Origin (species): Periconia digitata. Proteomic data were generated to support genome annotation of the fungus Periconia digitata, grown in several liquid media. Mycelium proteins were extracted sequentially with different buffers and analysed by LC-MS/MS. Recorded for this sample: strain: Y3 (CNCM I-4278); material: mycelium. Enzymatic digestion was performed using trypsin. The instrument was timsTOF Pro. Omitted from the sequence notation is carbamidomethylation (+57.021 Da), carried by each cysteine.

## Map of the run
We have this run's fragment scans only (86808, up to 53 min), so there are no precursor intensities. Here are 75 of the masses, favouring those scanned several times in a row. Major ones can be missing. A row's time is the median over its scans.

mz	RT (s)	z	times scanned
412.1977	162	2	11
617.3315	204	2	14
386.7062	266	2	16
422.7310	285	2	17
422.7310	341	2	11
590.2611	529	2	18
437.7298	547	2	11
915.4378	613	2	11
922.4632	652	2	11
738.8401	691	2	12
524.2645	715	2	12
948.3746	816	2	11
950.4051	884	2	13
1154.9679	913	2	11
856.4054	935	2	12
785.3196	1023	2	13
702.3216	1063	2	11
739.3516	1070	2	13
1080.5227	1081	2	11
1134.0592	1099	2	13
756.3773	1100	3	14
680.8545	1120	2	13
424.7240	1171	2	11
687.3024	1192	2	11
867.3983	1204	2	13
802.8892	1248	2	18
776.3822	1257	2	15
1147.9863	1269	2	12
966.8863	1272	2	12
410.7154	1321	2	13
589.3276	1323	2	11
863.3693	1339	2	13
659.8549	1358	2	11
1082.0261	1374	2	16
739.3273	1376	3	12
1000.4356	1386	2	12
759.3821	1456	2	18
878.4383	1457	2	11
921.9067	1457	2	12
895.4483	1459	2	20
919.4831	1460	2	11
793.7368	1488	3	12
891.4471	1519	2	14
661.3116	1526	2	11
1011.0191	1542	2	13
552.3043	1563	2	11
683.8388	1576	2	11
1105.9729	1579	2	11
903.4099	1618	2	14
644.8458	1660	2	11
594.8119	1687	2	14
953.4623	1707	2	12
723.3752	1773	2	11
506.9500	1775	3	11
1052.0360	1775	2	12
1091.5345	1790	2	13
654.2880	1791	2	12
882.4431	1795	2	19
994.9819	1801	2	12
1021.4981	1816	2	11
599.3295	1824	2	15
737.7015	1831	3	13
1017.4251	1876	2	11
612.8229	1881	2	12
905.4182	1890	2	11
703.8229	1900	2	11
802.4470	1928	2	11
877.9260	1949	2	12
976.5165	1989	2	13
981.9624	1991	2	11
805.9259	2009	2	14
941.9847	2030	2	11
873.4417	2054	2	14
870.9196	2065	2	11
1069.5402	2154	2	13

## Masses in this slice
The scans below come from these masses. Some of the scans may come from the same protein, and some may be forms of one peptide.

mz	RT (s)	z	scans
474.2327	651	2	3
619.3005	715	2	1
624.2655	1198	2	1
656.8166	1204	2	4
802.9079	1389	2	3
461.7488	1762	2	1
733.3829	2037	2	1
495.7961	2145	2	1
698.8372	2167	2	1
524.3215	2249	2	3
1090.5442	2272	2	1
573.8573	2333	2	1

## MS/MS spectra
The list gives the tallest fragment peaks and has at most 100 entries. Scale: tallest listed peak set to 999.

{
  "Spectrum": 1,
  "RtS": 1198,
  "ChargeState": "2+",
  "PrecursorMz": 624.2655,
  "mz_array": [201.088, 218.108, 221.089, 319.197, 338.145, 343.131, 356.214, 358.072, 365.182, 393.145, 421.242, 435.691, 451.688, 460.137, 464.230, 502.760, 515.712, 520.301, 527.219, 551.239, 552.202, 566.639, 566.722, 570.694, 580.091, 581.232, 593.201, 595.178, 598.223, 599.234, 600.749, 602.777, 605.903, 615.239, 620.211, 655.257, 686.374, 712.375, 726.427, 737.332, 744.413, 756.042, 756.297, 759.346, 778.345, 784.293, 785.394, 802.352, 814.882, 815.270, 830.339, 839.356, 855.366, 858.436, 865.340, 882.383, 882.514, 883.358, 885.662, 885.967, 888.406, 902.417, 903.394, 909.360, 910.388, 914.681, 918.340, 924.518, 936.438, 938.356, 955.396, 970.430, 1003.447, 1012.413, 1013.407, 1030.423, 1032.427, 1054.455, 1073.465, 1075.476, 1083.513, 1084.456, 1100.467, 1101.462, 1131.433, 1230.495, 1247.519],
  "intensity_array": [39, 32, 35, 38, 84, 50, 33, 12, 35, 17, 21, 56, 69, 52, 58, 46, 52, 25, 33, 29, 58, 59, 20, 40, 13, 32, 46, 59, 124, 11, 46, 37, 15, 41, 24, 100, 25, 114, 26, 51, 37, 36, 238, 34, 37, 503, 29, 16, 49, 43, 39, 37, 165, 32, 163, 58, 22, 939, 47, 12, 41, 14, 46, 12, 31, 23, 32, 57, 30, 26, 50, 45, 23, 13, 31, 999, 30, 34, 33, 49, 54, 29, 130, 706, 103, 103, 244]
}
Fragment matches: 365.18 -> y3 | 910.39 -> y8 | 201.09 -> b2 | 338.15 -> b3 | 598.22 -> b5 | 655.26 -> b6 | 784.29 -> b7 | 883.36 -> b8 | 1030.42 -> b9 | 515.71 -> b9^2 | 1101.46 -> b10 | 551.24 -> b10^2 | 1100.47 -> y10-H2O | 865.34 -> b8-H2O | 1012.41 -> b9-H2O | 756.30 -> a7 | 855.37 -> a8 | 1073.47 -> a10
Interpretation: EAHMEGEVFAQ
Confidence: 99%
Protein: Class E vacuolar protein-sorting machinery protein HSE1 (PDIGIT_LOCUS4748, A0A9W4XNL9)

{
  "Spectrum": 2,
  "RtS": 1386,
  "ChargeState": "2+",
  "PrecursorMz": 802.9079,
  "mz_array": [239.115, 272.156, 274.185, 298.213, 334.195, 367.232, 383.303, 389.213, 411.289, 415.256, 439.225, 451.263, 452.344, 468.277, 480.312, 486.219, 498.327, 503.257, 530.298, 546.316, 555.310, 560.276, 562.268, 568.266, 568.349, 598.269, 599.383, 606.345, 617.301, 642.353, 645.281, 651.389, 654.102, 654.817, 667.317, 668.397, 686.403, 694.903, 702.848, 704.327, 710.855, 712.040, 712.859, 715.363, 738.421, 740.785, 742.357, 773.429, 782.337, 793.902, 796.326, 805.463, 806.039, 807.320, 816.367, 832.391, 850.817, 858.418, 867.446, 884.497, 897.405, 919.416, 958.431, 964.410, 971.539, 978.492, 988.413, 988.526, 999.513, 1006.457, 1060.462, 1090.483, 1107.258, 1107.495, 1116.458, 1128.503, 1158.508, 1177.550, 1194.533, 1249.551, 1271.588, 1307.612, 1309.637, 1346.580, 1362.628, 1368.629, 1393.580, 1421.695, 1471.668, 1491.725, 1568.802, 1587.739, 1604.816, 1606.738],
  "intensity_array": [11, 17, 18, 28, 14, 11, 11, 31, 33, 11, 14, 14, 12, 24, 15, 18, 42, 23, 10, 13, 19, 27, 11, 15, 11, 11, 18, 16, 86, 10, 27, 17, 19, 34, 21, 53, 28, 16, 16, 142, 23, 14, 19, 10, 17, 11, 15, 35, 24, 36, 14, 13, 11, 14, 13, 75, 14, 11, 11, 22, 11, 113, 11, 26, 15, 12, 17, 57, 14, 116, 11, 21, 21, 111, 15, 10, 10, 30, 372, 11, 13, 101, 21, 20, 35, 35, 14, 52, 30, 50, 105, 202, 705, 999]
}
Fragment matches: 274.19 -> y2 | 389.21 -> y3 | 503.26 -> y4 | 560.28 -> y5 | 617.30 -> y6 | 704.33 -> y7 | 832.39 -> y8 | 919.42 -> y9 | 1006.46 -> y10 | 1107.50 -> y11 | 1194.53 -> y12 | 1307.61 -> y13 | 710.86 -> y14^2 | 1491.73 -> y15 | 298.21 -> b3 | 411.29 -> b4 | 498.33 -> b5 | 599.38 -> b6 | 686.40 -> b7 | 773.43 -> b8 | 988.53 -> b10 | 1090.48 -> y11-NH3 | 480.31 -> b5-H2O | 668.40 -> b7-H2O | 383.30 -> a4 | 793.90 -> prec-H2O^2 | 1604.82 -> prec | 415.26 -> internal LLST
Interpretation: LALLSTSSQSGGNDVR
Confidence: 99%
Protein: Class E vacuolar protein-sorting machinery protein HSE1 (PDIGIT_LOCUS4748, A0A9W4XNL9)

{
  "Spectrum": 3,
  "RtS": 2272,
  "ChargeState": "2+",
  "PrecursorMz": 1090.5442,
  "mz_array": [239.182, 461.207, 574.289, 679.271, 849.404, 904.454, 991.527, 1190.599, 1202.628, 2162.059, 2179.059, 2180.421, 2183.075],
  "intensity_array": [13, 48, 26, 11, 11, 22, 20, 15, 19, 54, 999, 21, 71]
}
Fragment matches: 461.21 -> y4 | 574.29 -> y5 | 1202.63 -> y11 | 849.40 -> b8 | 1190.60 -> b11
Interpretation: GILGYTEDEIVSTDLIGDNR
Confidence: 90%
Protein: Glyceraldehyde-3-phosphate dehydrogenase (PDIGIT_LOCUS4176, A0A9W4U990)

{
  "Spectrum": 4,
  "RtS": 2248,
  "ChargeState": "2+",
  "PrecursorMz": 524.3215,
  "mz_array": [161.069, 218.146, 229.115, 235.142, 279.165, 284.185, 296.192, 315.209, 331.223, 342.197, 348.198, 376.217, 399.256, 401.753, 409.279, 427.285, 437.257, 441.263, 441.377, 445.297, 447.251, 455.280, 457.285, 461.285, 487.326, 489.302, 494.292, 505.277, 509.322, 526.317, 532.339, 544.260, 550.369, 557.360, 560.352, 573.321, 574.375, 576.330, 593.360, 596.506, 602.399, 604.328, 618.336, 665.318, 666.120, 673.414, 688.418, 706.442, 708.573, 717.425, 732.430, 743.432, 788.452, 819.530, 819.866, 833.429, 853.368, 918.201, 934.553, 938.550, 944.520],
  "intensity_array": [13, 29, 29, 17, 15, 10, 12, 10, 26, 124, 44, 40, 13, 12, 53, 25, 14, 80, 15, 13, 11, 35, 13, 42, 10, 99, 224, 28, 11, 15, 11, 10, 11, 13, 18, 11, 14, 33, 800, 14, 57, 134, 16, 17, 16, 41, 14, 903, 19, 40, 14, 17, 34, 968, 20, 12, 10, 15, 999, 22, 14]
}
Fragment matches: 218.15 -> y2 | 494.29 -> y4 | 593.36 -> y5 | 706.44 -> y6 | 819.53 -> y7 | 934.55 -> y8 | 229.12 -> b2 | 342.20 -> b3 | 455.28 -> b4 | 717.43 -> b6 | 576.33 -> y5-NH3 | 401.75 -> y7-NH3^2 | 427.29 -> a4 | 376.22 -> internal LVY | 441.26 -> internal DLLV | 489.30 -> internal LLVY
Interpretation: LDLLVYIAK
Confidence: 99%
Protein: Glyceraldehyde-3-phosphate dehydrogenase (PDIGIT_LOCUS4176, A0A9W4U990)

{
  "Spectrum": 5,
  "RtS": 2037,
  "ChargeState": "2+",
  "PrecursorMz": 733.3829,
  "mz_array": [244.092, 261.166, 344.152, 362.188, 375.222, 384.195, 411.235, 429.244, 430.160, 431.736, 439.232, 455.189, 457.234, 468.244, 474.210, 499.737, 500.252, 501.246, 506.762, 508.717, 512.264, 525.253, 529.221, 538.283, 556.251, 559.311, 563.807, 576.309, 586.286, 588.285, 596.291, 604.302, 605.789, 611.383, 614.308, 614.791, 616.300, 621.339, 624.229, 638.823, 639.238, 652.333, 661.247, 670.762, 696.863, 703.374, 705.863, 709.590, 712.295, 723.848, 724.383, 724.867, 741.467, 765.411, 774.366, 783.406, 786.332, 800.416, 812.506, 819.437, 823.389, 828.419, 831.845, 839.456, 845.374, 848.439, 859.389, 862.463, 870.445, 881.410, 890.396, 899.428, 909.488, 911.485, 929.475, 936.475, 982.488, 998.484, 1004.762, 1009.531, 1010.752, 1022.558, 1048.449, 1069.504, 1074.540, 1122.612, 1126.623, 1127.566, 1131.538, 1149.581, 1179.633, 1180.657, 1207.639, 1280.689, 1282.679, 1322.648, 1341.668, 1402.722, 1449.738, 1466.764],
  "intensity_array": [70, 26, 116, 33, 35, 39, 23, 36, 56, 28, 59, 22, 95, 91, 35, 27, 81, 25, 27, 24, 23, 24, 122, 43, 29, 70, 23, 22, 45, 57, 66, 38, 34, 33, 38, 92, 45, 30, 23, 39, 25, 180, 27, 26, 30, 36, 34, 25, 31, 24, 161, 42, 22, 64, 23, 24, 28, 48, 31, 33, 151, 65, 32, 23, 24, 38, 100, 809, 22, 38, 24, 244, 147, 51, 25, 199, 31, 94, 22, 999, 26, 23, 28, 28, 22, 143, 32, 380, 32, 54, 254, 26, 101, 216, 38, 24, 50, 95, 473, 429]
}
Fragment matches: 375.22 -> y3 | 538.28 -> y4 | 652.33 -> y5 | 765.41 -> y6 | 862.46 -> y7 | 431.74 -> y7^2 | 1009.53 -> y8 | 1122.61 -> y9 | 1179.63 -> y10 | 1280.69 -> y11 | 344.15 -> b4 | 457.23 -> b5 | 604.30 -> b6 | 439.23 -> b5-H2O | 429.24 -> a5 | 576.31 -> a6 | 724.38 -> prec-H2O^2 | 724.87 -> prec-NH3^2
Interpretation: GQTGIFPLNYVEK
Confidence: 99%
Protein: Class E vacuolar protein-sorting machinery protein HSE1 (PDIGIT_LOCUS4748, A0A9W4XNL9)

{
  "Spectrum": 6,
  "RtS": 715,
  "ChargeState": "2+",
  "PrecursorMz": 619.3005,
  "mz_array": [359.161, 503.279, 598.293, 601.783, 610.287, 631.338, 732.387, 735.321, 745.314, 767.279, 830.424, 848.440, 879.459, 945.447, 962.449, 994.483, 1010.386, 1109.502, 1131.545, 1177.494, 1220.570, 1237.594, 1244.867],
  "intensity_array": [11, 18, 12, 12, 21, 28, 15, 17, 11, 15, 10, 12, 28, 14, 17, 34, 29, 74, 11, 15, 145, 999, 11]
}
Fragment matches: 503.28 -> y4 | 631.34 -> y5 | 732.39 -> y6 | 879.46 -> y7 | 994.48 -> y8 | 1109.50 -> y9 | 359.16 -> b3 | 735.32 -> b6 | 962.45 -> b8 | 945.45 -> b8-NH3 | 1237.59 -> prec
Interpretation: KDDFTQLNEK
Confidence: 99%
Protein: Class E vacuolar protein-sorting machinery protein HSE1 (PDIGIT_LOCUS4748, A0A9W4XNL9)

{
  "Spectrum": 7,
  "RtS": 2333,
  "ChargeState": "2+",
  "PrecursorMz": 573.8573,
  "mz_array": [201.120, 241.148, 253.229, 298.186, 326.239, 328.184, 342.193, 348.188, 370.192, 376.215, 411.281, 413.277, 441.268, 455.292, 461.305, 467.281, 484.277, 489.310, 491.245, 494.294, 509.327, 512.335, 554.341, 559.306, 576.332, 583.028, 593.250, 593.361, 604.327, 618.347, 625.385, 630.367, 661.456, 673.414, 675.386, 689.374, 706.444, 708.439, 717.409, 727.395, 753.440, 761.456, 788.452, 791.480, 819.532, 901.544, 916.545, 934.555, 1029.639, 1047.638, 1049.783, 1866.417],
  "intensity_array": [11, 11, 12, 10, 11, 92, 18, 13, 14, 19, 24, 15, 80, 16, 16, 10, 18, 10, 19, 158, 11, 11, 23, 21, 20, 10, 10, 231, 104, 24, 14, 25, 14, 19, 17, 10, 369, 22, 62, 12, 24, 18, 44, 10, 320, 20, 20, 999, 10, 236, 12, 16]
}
Against scan 4, this peptide measures about 99.07 Da heavier. The peaks in common include that scan's y4, y5, y6, y7 and y8. Moved by the same mass: scan 4's b2 to 328.18 (b3 here), b3 to 441.27 (b4 here).
Fragment matches: 494.29 -> y4 | 593.36 -> y5 | 706.44 -> y6 | 819.53 -> y7 | 934.56 -> y8 | 1047.64 -> y9 | 328.18 -> b3 | 441.27 -> b4 | 201.12 -> y2-NH3 | 576.33 -> y5-NH3 | 916.55 -> y8-H2O | 326.24 -> internal LLV | 348.19 -> internal YIA
Interpretation: VLDLLVYIAK
Confidence: 99%
Protein: Glyceraldehyde-3-phosphate dehydrogenase (PDIGIT_LOCUS4176, A0A9W4U990)

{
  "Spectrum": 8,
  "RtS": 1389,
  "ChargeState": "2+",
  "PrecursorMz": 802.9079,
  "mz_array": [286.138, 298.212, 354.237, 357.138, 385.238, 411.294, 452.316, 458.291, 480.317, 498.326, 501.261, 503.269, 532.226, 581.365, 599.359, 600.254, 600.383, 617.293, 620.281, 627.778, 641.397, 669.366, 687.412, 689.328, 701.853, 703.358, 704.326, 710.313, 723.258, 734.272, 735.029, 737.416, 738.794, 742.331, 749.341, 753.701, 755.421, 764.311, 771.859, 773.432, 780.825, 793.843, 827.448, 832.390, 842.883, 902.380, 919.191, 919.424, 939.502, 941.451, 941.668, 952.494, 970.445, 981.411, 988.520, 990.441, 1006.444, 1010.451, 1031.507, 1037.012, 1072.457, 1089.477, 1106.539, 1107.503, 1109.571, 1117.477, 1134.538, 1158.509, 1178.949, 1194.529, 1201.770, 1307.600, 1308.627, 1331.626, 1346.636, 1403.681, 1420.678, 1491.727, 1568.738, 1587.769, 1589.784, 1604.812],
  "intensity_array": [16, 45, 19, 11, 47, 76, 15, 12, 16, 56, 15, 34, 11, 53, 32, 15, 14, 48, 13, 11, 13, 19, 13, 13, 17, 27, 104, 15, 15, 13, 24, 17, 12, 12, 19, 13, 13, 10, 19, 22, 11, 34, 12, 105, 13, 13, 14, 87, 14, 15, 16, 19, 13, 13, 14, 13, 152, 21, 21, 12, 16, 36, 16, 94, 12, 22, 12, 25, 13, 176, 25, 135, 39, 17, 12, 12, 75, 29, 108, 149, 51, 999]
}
The same precursor as scan 2 and at about the same time. The peaks in common include scan 2's y7, y8, y9, y10, y11, y12, y13 and y15.
Fragment matches: 617.29 -> y6 | 704.33 -> y7 | 832.39 -> y8 | 919.42 -> y9 | 1006.44 -> y10 | 1107.50 -> y11 | 1194.53 -> y12 | 1307.60 -> y13 | 1420.68 -> y14 | 1491.73 -> y15 | 298.21 -> b3 | 411.29 -> b4 | 498.33 -> b5 | 773.43 -> b8 | 988.52 -> b10 | 1331.63 -> b14 | 902.38 -> y9-NH3 | 1089.48 -> y11-H2O | 1403.68 -> y14-NH3 | 701.85 -> y14-H2O^2 | 480.32 -> b5-H2O | 581.37 -> b6-H2O | 755.42 -> b8-H2O | 1604.81 -> prec | 385.24 -> internal ALLS
Interpretation: LALLSTSSQSGGNDVR
Confidence: 99%
Protein: Class E vacuolar protein-sorting machinery protein HSE1 (PDIGIT_LOCUS4748, A0A9W4XNL9)

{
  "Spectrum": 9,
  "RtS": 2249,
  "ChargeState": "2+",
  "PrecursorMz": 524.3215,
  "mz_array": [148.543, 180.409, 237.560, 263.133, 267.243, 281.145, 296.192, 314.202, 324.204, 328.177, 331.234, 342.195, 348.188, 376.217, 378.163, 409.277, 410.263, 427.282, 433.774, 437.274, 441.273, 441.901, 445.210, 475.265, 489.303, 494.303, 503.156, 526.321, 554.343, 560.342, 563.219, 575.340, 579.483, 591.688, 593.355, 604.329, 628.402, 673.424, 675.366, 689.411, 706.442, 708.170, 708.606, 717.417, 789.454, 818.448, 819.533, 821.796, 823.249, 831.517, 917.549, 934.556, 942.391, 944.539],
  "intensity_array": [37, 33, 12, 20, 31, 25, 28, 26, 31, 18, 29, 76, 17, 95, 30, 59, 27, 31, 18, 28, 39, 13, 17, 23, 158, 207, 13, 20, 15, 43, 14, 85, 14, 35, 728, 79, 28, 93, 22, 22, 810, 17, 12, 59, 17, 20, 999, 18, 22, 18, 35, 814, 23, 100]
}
Same precursor as scan 4 and at about the same time. Shared peaks include scan 4's b6, y4, y5, y6, y7 and y8.
Fragment matches: 331.23 -> y3 | 494.30 -> y4 | 593.36 -> y5 | 706.44 -> y6 | 819.53 -> y7 | 410.26 -> y7^2 | 934.56 -> y8 | 717.42 -> b6 | 689.41 -> y6-NH3 | 917.55 -> y8-NH3 | 437.27 -> b4-H2O | 314.20 -> a3 | 348.19 -> internal YIA | 489.30 -> internal LLVY
Interpretation: LDLLVYIAK
Confidence: 99%
Protein: Glyceraldehyde-3-phosphate dehydrogenase (PDIGIT_LOCUS4176, A0A9W4U990)

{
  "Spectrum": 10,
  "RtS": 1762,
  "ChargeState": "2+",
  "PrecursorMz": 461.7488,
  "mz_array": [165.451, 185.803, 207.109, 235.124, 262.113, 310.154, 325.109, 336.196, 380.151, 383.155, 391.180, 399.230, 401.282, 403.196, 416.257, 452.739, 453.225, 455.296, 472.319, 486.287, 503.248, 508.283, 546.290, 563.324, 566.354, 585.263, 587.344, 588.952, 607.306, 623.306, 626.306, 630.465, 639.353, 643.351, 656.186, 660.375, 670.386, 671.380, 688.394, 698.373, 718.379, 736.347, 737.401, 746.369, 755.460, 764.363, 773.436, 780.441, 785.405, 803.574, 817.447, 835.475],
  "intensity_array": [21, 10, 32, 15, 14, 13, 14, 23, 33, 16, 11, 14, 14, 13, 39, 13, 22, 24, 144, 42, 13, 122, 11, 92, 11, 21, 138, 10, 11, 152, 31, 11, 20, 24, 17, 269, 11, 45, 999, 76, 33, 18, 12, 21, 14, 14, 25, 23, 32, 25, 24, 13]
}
Fragment matches: 401.28 -> y3 | 472.32 -> y4 | 587.34 -> y5 | 688.39 -> y6 | 455.30 -> y4-NH3 | 670.39 -> y6-H2O | 817.45 -> y7-H2O | 207.11 -> a2 | 452.74 -> prec-H2O^2
Interpretation: SFTDALLR
Confidence: 99%
Protein: Class E vacuolar protein-sorting machinery protein HSE1 (PDIGIT_LOCUS4748, A0A9W4XNL9)

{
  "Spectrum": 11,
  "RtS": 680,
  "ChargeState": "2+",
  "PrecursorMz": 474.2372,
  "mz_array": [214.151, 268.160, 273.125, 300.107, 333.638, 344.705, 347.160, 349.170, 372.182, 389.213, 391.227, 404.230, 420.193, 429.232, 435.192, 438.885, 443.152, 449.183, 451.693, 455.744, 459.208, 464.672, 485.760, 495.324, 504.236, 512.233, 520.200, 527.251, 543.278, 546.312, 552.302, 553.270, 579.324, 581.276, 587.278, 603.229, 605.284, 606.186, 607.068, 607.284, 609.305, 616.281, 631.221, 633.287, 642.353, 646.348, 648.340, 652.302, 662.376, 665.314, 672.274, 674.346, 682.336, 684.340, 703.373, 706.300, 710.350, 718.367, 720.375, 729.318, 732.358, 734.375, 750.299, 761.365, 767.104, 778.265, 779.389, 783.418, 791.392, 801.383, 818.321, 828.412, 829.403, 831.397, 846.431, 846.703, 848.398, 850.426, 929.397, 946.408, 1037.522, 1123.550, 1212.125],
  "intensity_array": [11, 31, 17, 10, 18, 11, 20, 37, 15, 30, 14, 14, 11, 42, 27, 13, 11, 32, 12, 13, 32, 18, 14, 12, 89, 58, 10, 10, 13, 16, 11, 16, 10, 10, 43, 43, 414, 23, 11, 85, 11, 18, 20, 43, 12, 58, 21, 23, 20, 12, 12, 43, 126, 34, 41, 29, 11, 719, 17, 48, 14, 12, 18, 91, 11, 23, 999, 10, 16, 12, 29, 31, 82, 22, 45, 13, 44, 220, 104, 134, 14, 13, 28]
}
Fragment matches: 389.21 -> y3 | 504.24 -> y4 | 605.28 -> y5 | 718.37 -> y6 | 846.43 -> y7 | 372.18 -> y3-NH3 | 587.28 -> y5-H2O | 828.41 -> y7-H2O | 829.40 -> y7-NH3 | 429.23 -> internal ITDV
Interpretation: TQITDVDR
Confidence: 85%
Could also be: something unlisted, 15%
Protein: Class E vacuolar protein-sorting machinery protein HSE1 (PDIGIT_LOCUS4748, A0A9W4XNL9)

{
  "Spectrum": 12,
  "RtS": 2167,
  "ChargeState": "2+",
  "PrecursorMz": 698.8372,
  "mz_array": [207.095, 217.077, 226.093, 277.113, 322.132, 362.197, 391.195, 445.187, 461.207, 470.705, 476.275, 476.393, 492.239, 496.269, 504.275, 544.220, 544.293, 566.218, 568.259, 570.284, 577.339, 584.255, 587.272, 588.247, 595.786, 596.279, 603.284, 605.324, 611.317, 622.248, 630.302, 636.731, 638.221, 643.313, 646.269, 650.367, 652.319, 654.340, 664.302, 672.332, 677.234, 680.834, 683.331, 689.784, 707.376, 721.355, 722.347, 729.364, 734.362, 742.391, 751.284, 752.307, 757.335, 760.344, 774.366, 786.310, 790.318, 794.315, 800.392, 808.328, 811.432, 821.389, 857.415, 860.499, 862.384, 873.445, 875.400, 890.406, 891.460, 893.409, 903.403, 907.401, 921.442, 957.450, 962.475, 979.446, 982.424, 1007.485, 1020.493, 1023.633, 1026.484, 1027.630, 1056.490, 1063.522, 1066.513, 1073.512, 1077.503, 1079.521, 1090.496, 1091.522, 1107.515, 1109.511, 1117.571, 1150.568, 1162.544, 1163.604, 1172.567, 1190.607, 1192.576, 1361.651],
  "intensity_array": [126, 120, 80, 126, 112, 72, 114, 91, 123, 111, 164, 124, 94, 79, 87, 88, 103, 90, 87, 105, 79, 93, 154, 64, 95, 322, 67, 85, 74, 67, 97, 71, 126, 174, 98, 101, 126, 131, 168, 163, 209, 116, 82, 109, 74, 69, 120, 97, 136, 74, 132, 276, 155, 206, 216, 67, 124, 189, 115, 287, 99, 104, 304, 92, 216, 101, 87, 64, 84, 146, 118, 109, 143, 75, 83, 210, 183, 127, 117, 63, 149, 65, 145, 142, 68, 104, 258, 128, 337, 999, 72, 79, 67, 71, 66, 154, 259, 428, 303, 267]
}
Fragment matches: 207.10 -> y2 | 893.41 -> y8 | 1056.49 -> y9 | 504.28 -> b5 | 605.32 -> b6 | 734.36 -> b7 | 1091.52 -> b10 | 1190.61 -> b11 | 774.37 -> y7-H2O | 875.40 -> y8-H2O | 1073.51 -> b10-H2O | 1172.57 -> b11-H2O | 1063.52 -> a10
Interpretation: GILGYTEDEIVST
Confidence: 98%
Protein: Glyceraldehyde-3-phosphate dehydrogenase (PDIGIT_LOCUS4176, A0A9W4U990)

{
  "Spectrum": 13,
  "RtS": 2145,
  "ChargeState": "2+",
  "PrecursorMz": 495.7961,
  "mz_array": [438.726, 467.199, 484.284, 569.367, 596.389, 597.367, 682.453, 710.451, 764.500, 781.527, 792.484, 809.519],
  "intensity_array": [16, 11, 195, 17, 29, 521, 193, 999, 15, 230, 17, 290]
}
Fragment matches: 484.28 -> b4 | 597.37 -> b5 | 710.45 -> b6 | 809.52 -> b7 | 792.48 -> b7-NH3 | 781.53 -> a7
Interpretation: RVLDLLVY
Confidence: 95%
Protein: Glyceraldehyde-3-phosphate dehydrogenase (PDIGIT_LOCUS4176, A0A9W4U990)

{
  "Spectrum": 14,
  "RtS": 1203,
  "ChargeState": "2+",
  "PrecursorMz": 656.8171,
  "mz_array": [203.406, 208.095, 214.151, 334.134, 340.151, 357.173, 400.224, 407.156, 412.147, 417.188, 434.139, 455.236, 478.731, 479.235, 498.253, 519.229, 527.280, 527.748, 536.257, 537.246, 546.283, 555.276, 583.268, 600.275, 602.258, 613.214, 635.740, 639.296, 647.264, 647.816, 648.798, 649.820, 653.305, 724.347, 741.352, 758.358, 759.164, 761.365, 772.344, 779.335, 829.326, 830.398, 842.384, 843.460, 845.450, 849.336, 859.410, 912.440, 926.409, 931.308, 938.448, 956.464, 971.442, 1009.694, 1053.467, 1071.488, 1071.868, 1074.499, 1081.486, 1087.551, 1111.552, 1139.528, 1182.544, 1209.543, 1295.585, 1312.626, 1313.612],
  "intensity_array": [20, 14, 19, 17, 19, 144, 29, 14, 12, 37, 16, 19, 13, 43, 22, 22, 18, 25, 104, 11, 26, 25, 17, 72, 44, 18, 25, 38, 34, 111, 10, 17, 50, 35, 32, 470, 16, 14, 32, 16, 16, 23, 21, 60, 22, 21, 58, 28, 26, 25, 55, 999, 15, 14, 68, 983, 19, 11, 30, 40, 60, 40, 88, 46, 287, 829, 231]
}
Fragment matches: 546.28 -> y4 | 758.36 -> y6 | 859.41 -> y7 | 956.46 -> y8 | 478.73 -> y8^2 | 1071.49 -> y9 | 536.26 -> y9^2 | 600.28 -> y10^2 | 357.17 -> b3 | 555.28 -> b5 | 400.22 -> y3-NH3 | 842.38 -> y7-NH3 | 938.45 -> y8-H2O | 1053.47 -> y9-H2O | 340.15 -> b3-NH3 | 214.15 -> a2 | 527.28 -> a5 | 647.82 -> prec-H2O^2 | 1312.63 -> prec | 653.31 -> internal PTPDEL
Interpretation: LQDPTPDELER
Confidence: 99%
Protein: Class E vacuolar protein-sorting machinery protein HSE1 (PDIGIT_LOCUS4748, A0A9W4XNL9)

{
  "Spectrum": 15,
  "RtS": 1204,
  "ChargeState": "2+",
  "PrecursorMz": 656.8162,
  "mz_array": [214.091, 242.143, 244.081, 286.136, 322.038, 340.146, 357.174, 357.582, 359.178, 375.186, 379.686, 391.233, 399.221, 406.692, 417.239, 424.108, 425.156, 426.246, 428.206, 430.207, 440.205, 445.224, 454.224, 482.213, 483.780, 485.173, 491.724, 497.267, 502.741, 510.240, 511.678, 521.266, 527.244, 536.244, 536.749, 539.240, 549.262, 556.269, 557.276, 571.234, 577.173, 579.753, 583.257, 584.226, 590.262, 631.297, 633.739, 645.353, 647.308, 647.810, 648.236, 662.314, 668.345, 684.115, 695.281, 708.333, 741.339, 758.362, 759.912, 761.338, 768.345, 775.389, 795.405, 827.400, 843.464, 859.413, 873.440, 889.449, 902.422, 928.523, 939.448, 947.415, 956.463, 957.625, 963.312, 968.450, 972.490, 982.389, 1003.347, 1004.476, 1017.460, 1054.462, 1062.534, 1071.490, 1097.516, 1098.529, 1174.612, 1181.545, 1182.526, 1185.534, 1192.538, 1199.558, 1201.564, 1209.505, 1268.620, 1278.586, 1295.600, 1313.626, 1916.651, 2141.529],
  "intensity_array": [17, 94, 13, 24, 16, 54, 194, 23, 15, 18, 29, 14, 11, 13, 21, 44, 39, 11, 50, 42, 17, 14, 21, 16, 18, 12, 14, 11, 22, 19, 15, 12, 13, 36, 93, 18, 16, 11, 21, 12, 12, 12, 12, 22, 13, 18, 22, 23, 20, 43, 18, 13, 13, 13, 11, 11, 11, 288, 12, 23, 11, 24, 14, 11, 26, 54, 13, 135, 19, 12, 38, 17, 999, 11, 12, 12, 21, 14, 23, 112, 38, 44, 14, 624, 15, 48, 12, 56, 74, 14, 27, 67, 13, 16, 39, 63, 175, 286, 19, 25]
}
The same precursor as scan 14 and at about the same time. Shared peaks include that scan's b3, y6, y7, y8, y9 and y9^2.
Fragment matches: 417.24 -> y3 | 758.36 -> y6 | 379.69 -> y6^2 | 859.41 -> y7 | 430.21 -> y7^2 | 956.46 -> y8 | 1071.49 -> y9 | 536.24 -> y9^2 | 1199.56 -> y10 | 357.17 -> b3 | 454.22 -> b4 | 741.34 -> y6-NH3 | 939.45 -> y8-NH3 | 1054.46 -> y9-NH3 | 527.24 -> y9-H2O^2 | 1181.55 -> y10-H2O | 1182.53 -> y10-NH3 | 340.15 -> b3-NH3 | 647.81 -> prec-H2O^2
Interpretation: LQDPTPDELER
Confidence: 99%
Protein: Class E vacuolar protein-sorting machinery protein HSE1 (PDIGIT_LOCUS4748, A0A9W4XNL9)

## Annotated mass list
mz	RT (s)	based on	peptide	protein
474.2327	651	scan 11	TQITDVDR	Class E vacuolar protein-sorting machinery protein HSE1 (A0A9W4XNL9)
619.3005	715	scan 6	KDDFTQLNEK	Class E vacuolar protein-sorting machinery protein HSE1 (A0A9W4XNL9)
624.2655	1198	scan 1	EAHMEGEVFAQ	Class E vacuolar protein-sorting machinery protein HSE1 (A0A9W4XNL9)
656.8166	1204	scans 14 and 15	LQDPTPDELER	Class E vacuolar protein-sorting machinery protein HSE1 (A0A9W4XNL9)
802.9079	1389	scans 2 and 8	LALLSTSSQSGGNDVR	Class E vacuolar protein-sorting machinery protein HSE1 (A0A9W4XNL9)
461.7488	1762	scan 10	SFTDALLR	Class E vacuolar protein-sorting machinery protein HSE1 (A0A9W4XNL9)
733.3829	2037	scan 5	GQTGIFPLNYVEK	Class E vacuolar protein-sorting machinery protein HSE1 (A0A9W4XNL9)
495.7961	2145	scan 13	RVLDLLVY	Glyceraldehyde-3-phosphate dehydrogenase (A0A9W4U990)
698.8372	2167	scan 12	GILGYTEDEIVST	Glyceraldehyde-3-phosphate dehydrogenase (A0A9W4U990)
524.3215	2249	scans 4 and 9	LDLLVYIAK	Glyceraldehyde-3-phosphate dehydrogenase (A0A9W4U990)
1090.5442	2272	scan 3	GILGYTEDEIVSTDLIGDNR	Glyceraldehyde-3-phosphate dehydrogenase (A0A9W4U990)
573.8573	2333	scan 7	VLDLLVYIAK	Glyceraldehyde-3-phosphate dehydrogenase (A0A9W4U990)

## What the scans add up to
- Scans 1, 2, 5, 6, 8, 10, 11, 14 and 15: 7 peptides of Class E vacuolar protein-sorting machinery protein HSE1 (PDIGIT_LOCUS4748, A0A9W4XNL9). These scans cover residues 88-95, 153-160, 259-293, 301-316 and 346-355 of its 623 residues.
- Scans 3, 4, 7, 9, 12 and 13: 5 peptides of Glyceraldehyde-3-phosphate dehydrogenase (PDIGIT_LOCUS4176, A0A9W4U990). These scans cover residues 271-290 and 322-332 of its 337 residues.